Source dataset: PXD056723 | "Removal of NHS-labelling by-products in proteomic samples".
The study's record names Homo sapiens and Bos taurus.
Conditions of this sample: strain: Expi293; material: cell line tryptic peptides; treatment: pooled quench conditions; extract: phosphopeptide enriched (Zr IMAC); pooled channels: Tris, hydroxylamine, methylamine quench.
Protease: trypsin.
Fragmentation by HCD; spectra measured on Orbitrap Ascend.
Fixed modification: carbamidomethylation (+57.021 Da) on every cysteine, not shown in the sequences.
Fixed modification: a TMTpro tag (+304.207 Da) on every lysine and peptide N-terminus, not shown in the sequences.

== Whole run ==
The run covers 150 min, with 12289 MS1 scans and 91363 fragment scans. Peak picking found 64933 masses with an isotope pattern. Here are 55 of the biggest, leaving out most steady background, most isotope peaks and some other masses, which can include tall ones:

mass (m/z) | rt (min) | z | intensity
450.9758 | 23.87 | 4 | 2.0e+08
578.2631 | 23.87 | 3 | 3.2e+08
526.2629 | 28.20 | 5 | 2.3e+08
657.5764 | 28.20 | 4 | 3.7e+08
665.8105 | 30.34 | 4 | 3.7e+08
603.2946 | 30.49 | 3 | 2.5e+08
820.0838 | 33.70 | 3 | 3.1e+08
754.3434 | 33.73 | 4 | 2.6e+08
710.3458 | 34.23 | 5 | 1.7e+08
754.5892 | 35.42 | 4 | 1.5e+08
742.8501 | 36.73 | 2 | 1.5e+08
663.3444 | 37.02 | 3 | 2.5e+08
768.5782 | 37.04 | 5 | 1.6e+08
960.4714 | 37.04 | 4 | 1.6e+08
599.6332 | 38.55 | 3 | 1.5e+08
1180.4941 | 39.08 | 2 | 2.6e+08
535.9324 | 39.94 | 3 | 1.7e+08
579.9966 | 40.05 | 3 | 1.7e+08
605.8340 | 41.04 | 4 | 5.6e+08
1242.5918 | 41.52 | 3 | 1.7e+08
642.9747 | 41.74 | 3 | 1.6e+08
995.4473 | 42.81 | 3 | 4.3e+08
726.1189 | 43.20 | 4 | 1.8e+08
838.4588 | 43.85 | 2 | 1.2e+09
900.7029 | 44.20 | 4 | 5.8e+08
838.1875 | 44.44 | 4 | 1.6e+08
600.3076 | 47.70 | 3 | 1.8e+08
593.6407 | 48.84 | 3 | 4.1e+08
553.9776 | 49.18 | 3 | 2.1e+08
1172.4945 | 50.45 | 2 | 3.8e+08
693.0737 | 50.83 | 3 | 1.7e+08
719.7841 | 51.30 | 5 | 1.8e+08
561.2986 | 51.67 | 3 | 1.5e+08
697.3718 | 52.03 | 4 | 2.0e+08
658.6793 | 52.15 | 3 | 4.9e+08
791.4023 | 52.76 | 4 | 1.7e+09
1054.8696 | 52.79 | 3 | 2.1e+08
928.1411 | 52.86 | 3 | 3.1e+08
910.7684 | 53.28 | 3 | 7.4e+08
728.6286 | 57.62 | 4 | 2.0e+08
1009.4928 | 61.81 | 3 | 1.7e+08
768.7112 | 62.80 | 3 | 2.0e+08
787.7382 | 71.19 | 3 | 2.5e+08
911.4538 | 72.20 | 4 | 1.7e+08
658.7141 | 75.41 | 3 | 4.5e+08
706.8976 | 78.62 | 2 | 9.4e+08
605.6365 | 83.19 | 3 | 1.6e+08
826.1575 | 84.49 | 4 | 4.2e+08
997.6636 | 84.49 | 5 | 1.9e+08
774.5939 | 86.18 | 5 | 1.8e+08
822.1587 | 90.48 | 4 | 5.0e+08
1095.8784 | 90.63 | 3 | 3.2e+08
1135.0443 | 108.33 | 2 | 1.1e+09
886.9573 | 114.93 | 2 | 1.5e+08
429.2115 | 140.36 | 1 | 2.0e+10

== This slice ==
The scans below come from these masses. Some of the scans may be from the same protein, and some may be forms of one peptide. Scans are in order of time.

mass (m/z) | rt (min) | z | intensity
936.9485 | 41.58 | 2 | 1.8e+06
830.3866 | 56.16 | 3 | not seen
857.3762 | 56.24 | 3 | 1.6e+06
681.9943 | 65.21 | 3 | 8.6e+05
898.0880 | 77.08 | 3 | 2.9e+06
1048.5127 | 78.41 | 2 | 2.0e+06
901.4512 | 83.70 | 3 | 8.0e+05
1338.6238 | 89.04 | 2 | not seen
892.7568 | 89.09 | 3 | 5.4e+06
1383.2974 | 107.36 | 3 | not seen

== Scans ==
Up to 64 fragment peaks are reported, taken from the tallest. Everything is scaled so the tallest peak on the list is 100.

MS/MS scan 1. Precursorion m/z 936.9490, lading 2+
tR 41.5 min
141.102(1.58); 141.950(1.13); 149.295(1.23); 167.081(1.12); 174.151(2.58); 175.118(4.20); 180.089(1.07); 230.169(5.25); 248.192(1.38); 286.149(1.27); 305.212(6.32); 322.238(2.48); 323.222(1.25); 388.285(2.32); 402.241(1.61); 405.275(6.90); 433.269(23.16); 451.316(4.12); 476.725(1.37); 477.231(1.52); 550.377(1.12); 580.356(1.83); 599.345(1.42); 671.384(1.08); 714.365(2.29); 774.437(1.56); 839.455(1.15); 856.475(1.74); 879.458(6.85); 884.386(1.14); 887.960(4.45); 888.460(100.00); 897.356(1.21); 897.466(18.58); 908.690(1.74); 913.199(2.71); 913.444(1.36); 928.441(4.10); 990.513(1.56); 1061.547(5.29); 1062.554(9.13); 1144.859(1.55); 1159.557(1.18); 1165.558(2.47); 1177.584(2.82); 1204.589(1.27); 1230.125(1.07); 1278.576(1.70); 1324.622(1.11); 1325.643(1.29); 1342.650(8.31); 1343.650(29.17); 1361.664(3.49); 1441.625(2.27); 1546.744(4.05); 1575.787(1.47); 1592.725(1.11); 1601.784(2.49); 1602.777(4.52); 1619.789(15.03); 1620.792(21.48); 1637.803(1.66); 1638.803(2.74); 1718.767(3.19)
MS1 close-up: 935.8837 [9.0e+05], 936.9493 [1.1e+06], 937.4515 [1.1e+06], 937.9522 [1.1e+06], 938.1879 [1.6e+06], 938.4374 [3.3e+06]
Peak labels: 175.12 [y_1] | 402.24 [y_3] | 774.44 [y_7] | 990.51 [y_9] | 1061.55 [y_10] | 433.27 [b_1] | 286.15 [y_2-NH3] | 1159.56 [y_11-NH3] | 1342.65 [y_13-H3PO4] | 599.35 [b_3-H3PO4] | 714.37 [b_4-H3PO4] | 405.28 [a_1] | 887.96 [p-H3PO4^2+] | 928.44 [p-NH3^2+] | 305.21 [cleaved tag]
Best candidate: QPS[Phospho]DASETTGLVQR [99%]

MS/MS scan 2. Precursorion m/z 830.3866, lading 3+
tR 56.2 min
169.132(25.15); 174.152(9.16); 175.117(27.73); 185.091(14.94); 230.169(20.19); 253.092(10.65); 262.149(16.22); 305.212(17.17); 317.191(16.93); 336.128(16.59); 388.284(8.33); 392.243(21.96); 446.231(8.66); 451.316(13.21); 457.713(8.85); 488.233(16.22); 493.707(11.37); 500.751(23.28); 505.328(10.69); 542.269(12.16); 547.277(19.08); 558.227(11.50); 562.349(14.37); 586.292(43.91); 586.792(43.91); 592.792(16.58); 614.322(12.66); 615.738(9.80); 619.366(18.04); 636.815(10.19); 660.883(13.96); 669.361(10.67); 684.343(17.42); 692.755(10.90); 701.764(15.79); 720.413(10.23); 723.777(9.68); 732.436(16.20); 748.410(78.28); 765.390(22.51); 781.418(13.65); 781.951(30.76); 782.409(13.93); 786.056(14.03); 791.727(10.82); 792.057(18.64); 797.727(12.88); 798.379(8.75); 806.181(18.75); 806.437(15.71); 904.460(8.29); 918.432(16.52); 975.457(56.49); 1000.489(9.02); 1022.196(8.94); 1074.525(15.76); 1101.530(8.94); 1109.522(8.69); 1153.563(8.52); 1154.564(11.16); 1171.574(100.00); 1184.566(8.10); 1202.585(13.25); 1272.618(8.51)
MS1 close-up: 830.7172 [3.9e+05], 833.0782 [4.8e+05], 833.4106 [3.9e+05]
Peak labels: 175.12 [y_1] | 317.19 [y_3] | 446.23 [y_4] | 547.28 [y_5] | 684.34 [y_6] | 918.43 [y_8] | 975.46 [y_9] | 488.23 [y_9^2+] | 1074.53 [y_10] | 1171.57 [y_11] | 586.29 [y_11^2+] | 1272.62 [y_12] | 636.82 [y_12^2+] | 392.24 [b_1] | 505.33 [b_2] | 562.35 [b_3] | 619.37 [b_4] | 748.41 [b_5] | 1153.56 [y_11-H2O] | 904.46 [b_7-H3PO4] | 720.41 [a_5] | 797.73 [p-H3PO4^3+] | 305.21 [cleaved tag] | 586.79 [y_11^2+ iso1] | 1154.56 [y_11-H2O iso1]
Best candidate: SLGGESS[Phospho]GGTTPVGSFHTEAAR [55%]; else SLGGES[Phospho]SGGTTPVGSFHTEAAR [35%]; else SLGGESSGGT[Phospho]TPVGSFHTEAAR [5%]
Same sequence; the site is what is uncertain.

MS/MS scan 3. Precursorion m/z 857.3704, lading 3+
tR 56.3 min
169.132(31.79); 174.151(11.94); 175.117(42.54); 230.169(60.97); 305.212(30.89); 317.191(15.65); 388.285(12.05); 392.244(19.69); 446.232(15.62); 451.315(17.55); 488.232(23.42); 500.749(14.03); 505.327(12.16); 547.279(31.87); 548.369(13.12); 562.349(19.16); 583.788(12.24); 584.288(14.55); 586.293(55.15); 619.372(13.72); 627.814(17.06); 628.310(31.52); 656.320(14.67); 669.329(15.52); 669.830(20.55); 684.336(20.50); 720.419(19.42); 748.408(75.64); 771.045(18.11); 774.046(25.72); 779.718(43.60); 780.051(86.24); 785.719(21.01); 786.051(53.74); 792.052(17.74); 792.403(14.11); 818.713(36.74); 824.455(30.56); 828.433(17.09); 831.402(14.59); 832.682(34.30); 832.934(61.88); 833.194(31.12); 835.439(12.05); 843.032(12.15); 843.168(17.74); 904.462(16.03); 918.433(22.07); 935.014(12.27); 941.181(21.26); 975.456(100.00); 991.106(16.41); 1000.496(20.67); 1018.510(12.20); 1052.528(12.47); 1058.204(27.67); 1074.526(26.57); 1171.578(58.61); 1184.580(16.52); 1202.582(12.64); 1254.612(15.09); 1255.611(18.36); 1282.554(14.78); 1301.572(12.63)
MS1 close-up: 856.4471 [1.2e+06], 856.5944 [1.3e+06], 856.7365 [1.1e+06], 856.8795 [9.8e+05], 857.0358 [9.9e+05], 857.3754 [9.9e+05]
Peak labels: 175.12 [y_1] | 317.19 [y_3] | 446.23 [y_4] | 547.28 [y_5] | 684.34 [y_6] | 831.40 [y_7] | 918.43 [y_8] | 975.46 [y_9] | 488.23 [y_9^2+] | 1074.53 [y_10] | 1171.58 [y_11] | 586.29 [y_11^2+] | 392.24 [b_1] | 505.33 [b_2] | 562.35 [b_3] | 619.37 [b_4] | 748.41 [b_5] | 835.44 [b_6] | 1254.61 [y_12-H3PO4] | 627.81 [y_12-H3PO4^2+] | 904.46 [b_7-H3PO4] | 1018.51 [b_9-H3PO4] | 720.42 [a_5] | 305.21 [cleaved tag] | 1255.61 [y_12-H3PO4 iso1]
Best candidate: SLGGESS[Phospho]GGTT[Phospho]PVGSFHTEAAR at M+1 [85%]; else SLGGESSGGT[Phospho]T[Phospho]PVGSFHTEAAR at M+1 [5%]; else SLGGES[Phospho]SGGTT[Phospho]PVGSFHTEAAR at M+1 [5%]
Same sequence; the site is what is uncertain.

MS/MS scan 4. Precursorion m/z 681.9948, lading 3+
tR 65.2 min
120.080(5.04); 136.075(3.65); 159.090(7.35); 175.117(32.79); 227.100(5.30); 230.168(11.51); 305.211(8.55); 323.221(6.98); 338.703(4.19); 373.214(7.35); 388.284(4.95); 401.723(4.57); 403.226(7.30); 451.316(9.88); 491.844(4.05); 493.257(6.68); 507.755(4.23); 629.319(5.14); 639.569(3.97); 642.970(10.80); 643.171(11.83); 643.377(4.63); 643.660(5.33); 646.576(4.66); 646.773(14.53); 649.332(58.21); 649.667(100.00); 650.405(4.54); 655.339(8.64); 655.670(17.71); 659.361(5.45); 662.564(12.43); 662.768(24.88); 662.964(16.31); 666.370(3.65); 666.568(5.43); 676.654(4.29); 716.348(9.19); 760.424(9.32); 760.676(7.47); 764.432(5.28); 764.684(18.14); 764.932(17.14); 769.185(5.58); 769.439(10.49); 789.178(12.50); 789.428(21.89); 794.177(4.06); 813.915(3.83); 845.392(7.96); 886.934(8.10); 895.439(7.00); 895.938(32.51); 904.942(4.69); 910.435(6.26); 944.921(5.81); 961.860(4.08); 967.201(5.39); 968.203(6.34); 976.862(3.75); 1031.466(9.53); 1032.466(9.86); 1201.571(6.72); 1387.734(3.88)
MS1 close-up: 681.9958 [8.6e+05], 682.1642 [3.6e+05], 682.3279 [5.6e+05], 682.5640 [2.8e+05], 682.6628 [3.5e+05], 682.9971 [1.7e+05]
Peak labels: 175.12 [y_1] | 403.23 [y_3] | 629.32 [y_5] | 716.35 [y_6] | 845.39 [y_7] | 1031.47 [y_8] | 1201.57 [y_10] | 338.70 [b_3^2+] | 373.21 [b_4-H3PO4^2+] | 401.72 [b_5-H3PO4^2+] | 649.33 [p-H3PO4^3+] | 159.09 [immonium W] | 305.21 [cleaved tag] | 649.67 [p-H3PO4^3+ iso1] | 1032.47 [y_8 iso1]
Best candidate: TRNS[Phospho]GIWESPELDR [95%]

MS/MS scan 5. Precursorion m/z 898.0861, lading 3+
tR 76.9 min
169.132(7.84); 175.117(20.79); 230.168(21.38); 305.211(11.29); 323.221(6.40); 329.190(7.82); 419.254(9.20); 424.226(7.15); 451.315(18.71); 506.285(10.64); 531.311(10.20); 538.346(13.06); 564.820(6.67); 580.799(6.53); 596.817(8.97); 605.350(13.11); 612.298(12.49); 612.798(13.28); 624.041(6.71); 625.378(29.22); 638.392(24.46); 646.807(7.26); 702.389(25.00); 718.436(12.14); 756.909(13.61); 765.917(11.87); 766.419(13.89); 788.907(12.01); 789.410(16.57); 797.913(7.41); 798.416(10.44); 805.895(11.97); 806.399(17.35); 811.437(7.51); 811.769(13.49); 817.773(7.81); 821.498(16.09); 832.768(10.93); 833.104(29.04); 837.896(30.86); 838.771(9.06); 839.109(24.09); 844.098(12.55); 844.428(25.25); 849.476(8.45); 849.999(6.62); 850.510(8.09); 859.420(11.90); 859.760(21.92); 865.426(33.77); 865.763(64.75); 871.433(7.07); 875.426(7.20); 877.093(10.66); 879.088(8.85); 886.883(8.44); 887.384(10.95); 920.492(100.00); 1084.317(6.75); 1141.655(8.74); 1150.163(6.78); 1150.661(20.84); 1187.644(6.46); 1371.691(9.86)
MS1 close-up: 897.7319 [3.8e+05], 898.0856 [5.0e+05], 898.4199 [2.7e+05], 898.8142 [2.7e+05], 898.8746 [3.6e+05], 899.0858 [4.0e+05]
Peak labels: 175.12 [y_1] | 702.39 [y_6] | 612.30 [y_10^2+] | 886.88 [y_15^2+] | 419.25 [b_1] | 506.29 [b_2] | 605.35 [b_3] | 718.44 [b_4] | 920.49 [b_6] | 1187.64 [b_9] | 329.19 [y_3-CH4SO] | 638.39 [y_6-CH4SO] | 646.81 [y_11-H3PO4^2+] | 837.90 [y_15-H3PO4^2+] | 1371.69 [b_11-H3PO4] | 865.43 [p-H3PO4^3+] | 305.21 [cleaved tag] | 612.80 [y_10^2+ iso1] | 865.76 [p-H3PO4^3+ iso1] | 887.38 [y_15^2+ iso1]
Best candidate: NSVLSDPGLDS[Phospho]PRTS[Phospho]PVIM[Oxidation]AR [80%]; else NSVLSDPGLDS[Phospho]PRT[Phospho]SPVIM[Oxidation]AR [20%]
Same sequence; the site is what is uncertain.

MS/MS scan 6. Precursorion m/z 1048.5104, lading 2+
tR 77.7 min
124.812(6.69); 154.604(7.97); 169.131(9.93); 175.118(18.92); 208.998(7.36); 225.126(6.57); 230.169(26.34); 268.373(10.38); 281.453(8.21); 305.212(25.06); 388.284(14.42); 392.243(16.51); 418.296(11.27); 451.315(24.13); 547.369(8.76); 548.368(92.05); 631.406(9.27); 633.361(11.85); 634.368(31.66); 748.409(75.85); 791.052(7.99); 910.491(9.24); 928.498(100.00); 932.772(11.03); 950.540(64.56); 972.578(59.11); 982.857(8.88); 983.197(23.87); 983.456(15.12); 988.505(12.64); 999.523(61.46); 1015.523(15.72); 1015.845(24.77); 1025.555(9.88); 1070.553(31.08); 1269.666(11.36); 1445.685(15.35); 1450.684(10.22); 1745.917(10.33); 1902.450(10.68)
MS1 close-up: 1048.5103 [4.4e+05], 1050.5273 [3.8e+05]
Peak labels: 451.32 [y_1] | 548.37 [y_2] | 1070.55 [y_6] | 392.24 [b_1] | 634.37 [b_3] | 748.41 [b_4] | 631.41 [y_3-H3PO4] | 972.58 [y_6-H3PO4] | 928.50 [b_6-H3PO4] | 1025.56 [b_7-H3PO4] | 1269.67 [b_9-H3PO4] | 1450.68 [b_10-H3PO4] | 999.52 [p-H3PO4^2+] | 305.21 [cleaved tag]
Best candidate: SLENPT[Phospho]PPFT[Phospho]PK [99%]

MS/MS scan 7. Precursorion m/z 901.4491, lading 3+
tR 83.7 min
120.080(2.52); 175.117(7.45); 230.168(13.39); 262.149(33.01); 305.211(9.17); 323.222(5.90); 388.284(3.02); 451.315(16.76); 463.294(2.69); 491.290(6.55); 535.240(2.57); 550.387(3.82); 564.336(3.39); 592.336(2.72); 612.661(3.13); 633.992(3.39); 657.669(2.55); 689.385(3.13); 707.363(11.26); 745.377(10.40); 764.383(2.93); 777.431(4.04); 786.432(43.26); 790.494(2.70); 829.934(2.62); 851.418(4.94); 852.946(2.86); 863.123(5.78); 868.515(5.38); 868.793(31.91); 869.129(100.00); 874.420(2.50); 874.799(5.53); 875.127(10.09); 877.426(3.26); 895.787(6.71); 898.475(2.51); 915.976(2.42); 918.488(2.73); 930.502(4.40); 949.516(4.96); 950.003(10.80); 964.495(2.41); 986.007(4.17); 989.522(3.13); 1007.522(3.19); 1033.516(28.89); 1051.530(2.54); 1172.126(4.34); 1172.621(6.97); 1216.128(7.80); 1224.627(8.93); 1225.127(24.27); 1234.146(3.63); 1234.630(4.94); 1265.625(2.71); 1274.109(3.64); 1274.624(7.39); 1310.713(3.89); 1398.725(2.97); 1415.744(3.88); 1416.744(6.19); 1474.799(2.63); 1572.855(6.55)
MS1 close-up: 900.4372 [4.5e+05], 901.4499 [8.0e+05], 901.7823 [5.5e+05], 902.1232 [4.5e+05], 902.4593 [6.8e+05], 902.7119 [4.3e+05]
Peak labels: 175.12 [y_1] | 262.15 [y_2] | 535.24 [y_5] | 745.38 [y_7] | 874.42 [y_8] | 689.39 [y_10^2+] | 1474.80 [y_11] | 786.43 [y_12^2+] | 491.29 [b_1] | 592.34 [b_2] | 707.36 [b_3] | 764.38 [b_4] | 851.42 [b_5] | 964.50 [b_6] | 777.43 [y_12-H2O^2+] | 949.52 [y_16-H3PO4^2+] | 1033.52 [b_7-H3PO4] | 930.50 [b_12-H3PO4^2+] | 1172.13 [b_17-H3PO4^2+] | 463.29 [a_1] | 564.34 [a_2] | 868.79 [p-H3PO4^3+] | 305.21 [cleaved tag] | 1172.62 [b_17-H3PO4^2+ iso1]
Best candidate: WTDGSLS[Phospho]PPAKEPLASDSR [99%]

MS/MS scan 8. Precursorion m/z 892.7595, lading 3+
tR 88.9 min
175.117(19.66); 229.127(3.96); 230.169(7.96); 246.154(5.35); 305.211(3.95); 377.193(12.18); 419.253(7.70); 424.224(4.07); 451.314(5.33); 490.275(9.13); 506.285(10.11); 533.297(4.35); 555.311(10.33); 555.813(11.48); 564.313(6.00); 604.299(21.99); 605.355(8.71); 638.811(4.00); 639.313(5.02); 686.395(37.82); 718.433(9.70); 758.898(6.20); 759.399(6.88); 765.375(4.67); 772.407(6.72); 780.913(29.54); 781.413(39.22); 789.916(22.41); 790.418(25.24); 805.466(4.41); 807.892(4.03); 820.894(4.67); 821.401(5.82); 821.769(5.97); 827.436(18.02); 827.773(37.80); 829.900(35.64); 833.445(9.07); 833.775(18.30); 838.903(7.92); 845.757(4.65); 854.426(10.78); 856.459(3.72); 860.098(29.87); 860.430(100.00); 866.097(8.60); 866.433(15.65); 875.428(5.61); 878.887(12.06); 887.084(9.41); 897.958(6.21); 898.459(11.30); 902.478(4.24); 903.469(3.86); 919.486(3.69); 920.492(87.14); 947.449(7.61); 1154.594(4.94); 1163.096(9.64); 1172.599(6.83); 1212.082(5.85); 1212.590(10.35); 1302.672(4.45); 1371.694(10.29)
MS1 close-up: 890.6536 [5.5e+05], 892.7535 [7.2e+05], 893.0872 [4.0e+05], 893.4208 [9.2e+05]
Peak labels: 175.12 [y_1] | 246.15 [y_2] | 377.19 [y_3] | 490.28 [y_4] | 686.40 [y_6] | 604.30 [y_10^2+] | 878.89 [y_15^2+] | 419.25 [b_1] | 506.29 [b_2] | 605.36 [b_3] | 718.43 [b_4] | 805.47 [b_5] | 920.49 [b_6] | 1302.67 [b_10] | 229.13 [y_2-NH3] | 856.46 [y_8-H3PO4] | 555.31 [y_10-H3PO4^2+] | 638.81 [y_11-H3PO4^2+] | 829.90 [y_15-H3PO4^2+] | 902.48 [b_6-H2O] | 903.47 [b_6-NH3] | 1371.69 [b_11-H3PO4] | 860.10 [p-H3PO4^3+] | 887.08 [p-NH3^3+] | 305.21 [cleaved tag] | 555.81 [y_10-H3PO4^2+ iso1] | 639.31 [y_11-H3PO4^2+ iso1]
Best candidate: NSVLSDPGLDS[Phospho]PRTS[Phospho]PVIMAR [90%]; else NSVLSDPGLDS[Phospho]PRT[Phospho]SPVIMAR [5%]
Same sequence; the site is what is uncertain.

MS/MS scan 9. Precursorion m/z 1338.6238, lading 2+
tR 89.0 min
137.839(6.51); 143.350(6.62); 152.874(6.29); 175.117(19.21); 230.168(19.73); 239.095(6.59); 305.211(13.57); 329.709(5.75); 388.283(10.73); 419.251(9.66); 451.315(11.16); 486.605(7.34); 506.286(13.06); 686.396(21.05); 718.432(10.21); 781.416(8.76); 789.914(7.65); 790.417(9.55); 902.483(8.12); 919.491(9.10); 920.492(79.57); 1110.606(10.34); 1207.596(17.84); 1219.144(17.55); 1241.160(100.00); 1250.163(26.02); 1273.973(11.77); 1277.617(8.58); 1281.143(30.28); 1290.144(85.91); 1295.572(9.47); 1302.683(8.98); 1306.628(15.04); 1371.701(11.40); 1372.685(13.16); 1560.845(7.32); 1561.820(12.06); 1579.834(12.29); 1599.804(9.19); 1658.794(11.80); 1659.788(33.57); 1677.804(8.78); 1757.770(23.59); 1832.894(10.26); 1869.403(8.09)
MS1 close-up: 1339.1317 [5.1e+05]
The same neutral mass as scan 8, at another charge and at about the same time. Shared peaks include that scan's b_1, b_2, b_4, b_6, b_10, y_1 and y_6.
Peak labels: 175.12 [y_1] | 686.40 [y_6] | 1207.60 [y_10] | 419.25 [b_1] | 506.29 [b_2] | 718.43 [b_4] | 920.49 [b_6] | 1302.68 [b_10] | 1658.79 [y_15-H3PO4] | 902.48 [b_6-H2O] | 1371.70 [b_11-H3PO4] | 305.21 [cleaved tag]
Best candidate: NSVLSDPGLDS[Phospho]PRTS[Phospho]PVIMAR [70%]; else NSVLSDPGLDSPRT[Phospho]S[Phospho]PVIMAR [5%]; else another sequence or form [25%]
Same sequence; the site is what is uncertain.

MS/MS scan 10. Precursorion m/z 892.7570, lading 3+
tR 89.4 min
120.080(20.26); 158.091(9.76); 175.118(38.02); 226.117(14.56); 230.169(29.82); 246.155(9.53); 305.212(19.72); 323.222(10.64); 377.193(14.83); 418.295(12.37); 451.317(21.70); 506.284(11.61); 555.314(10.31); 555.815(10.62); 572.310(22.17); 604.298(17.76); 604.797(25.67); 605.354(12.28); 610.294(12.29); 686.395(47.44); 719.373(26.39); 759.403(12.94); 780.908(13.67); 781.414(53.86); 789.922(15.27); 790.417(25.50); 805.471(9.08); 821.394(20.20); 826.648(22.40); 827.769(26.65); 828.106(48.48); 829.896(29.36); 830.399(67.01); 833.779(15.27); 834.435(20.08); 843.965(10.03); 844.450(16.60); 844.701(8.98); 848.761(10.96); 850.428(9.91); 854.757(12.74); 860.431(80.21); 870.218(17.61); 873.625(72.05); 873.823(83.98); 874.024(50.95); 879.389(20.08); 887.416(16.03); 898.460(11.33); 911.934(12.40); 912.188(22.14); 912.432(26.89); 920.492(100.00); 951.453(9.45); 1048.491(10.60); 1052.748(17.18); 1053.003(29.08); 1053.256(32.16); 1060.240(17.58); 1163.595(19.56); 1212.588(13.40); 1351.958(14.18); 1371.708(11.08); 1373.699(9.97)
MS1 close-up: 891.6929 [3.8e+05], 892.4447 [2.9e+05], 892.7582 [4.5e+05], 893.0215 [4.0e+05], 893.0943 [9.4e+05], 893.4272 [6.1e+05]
The same precursor as scan 8 and at about the same time. Recurring here: that scan's b_3, b_5, b_6, y_1, y_2, y_3, y_6 and y_10^2+.
Peak labels: 175.12 [y_1] | 246.16 [y_2] | 377.19 [y_3] | 686.40 [y_6] | 604.30 [y_10^2+] | 506.28 [b_2] | 605.35 [b_3] | 805.47 [b_5] | 920.49 [b_6] | 912.43 [b_14^2+] | 158.09 [y_1-NH3] | 572.31 [y_5-NH3] | 555.31 [y_10-H3PO4^2+] | 829.90 [y_15-H3PO4^2+] | 887.42 [y_16-H3PO4^2+] | 1371.71 [b_11-H3PO4] | 305.21 [cleaved tag] | 555.82 [y_10-H3PO4^2+ iso1] | 604.80 [y_10^2+ iso1]
Best candidate: NSVLSDPGLDS[Phospho]PRTS[Phospho]PVIMAR [90%]; else NSVLSDPGLDS[Phospho]PRT[Phospho]SPVIMAR [5%]
Same sequence; the site is what is uncertain.

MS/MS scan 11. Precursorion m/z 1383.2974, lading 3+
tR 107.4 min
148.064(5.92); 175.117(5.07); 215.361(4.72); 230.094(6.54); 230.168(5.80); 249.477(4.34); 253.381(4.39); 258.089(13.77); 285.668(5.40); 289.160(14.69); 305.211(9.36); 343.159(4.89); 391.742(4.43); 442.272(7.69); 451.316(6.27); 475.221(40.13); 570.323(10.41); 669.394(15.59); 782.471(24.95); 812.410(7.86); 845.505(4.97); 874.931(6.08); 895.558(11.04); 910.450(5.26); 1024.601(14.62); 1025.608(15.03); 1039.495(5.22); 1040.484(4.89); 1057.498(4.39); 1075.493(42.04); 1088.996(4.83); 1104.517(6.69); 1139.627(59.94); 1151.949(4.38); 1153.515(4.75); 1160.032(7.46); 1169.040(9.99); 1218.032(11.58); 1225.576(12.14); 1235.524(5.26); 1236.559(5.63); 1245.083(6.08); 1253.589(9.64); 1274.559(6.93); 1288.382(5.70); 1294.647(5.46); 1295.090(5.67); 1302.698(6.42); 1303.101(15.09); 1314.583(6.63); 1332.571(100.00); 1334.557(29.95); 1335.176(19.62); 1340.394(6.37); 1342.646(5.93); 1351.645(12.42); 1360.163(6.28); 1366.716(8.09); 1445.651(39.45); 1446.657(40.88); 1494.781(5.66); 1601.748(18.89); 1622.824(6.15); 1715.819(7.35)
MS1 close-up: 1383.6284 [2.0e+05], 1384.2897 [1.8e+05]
Peak labels: 175.12 [y_1] | 289.16 [y_2] | 475.22 [y_4] | 1075.49 [y_10] | 1235.52 [y_11] | 1332.57 [y_12] | 1445.65 [y_13] | 1601.75 [y_15] | 442.27 [b_1] | 570.32 [b_2] | 285.67 [b_2^2+] | 669.39 [b_3] | 782.47 [b_4] | 391.74 [b_4^2+] | 895.56 [b_5] | 1024.60 [b_6] | 1139.63 [b_7] | 1622.82 [b_11] | 343.16 [y_6-H2O^2+] | 874.93 [b_13-H3PO4^2+] | 910.45 [b_14-H3PO4^2+] | 1039.50 [b_16-H3PO4^2+] | 1253.59 [b_20-H3PO4^2+] | 230.09 [int(PC-CO)] | 258.09 [int(PC)] | 305.21 [cleaved tag] | 1025.61 [b_6 iso1] | 1446.66 [y_13 iso1]
Best candidate: HQVLLEDPEQEGS[Phospho]AEEEELGVLPCPSTSLDGENR [99%]

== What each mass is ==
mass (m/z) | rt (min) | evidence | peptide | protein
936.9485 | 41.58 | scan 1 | QPS[Phospho]DASETTGLVQR | ARHGEF11
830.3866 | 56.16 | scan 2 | SLGGESS[Phospho]GGTTPVGSFHTEAAR (site uncertain) | ARHGEF11
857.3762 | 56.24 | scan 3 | SLGGESS[Phospho]GGTT[Phospho]PVGSFHTEAAR at M+1 (site uncertain) | ARHGEF11
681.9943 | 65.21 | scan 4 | TRNS[Phospho]GIWESPELDR | ARHGEF11
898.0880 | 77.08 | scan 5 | NSVLSDPGLDS[Phospho]PRTS[Phospho]PVIM[Oxidation]AR (site uncertain) | ARHGEF11
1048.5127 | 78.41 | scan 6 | SLENPT[Phospho]PPFT[Phospho]PK | ARHGEF11
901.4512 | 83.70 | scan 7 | WTDGSLS[Phospho]PPAKEPLASDSR | ARHGEF11
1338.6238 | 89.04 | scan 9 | NSVLSDPGLDS[Phospho]PRTS[Phospho]PVIMAR (uncertain) | ARHGEF11, if the peptide is right
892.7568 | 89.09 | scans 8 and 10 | NSVLSDPGLDS[Phospho]PRTS[Phospho]PVIMAR (site uncertain) | ARHGEF11
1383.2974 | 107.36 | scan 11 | HQVLLEDPEQEGS[Phospho]AEEEELGVLPCPSTSLDGENR | ARHGEF11

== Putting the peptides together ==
- Scans 1, 2, 3, 4, 5, 6, 7, 8, 10 and 11: 7 peptides of Rho guanine nucleotide exchange factor 11 (ARHGEF11, O15085). These scans cover residues 33-46, 241-261, 663-674, 1143-1176, 1292-1305 and 1452-1492 of its 1522 residues. Scan 9 may belong here too.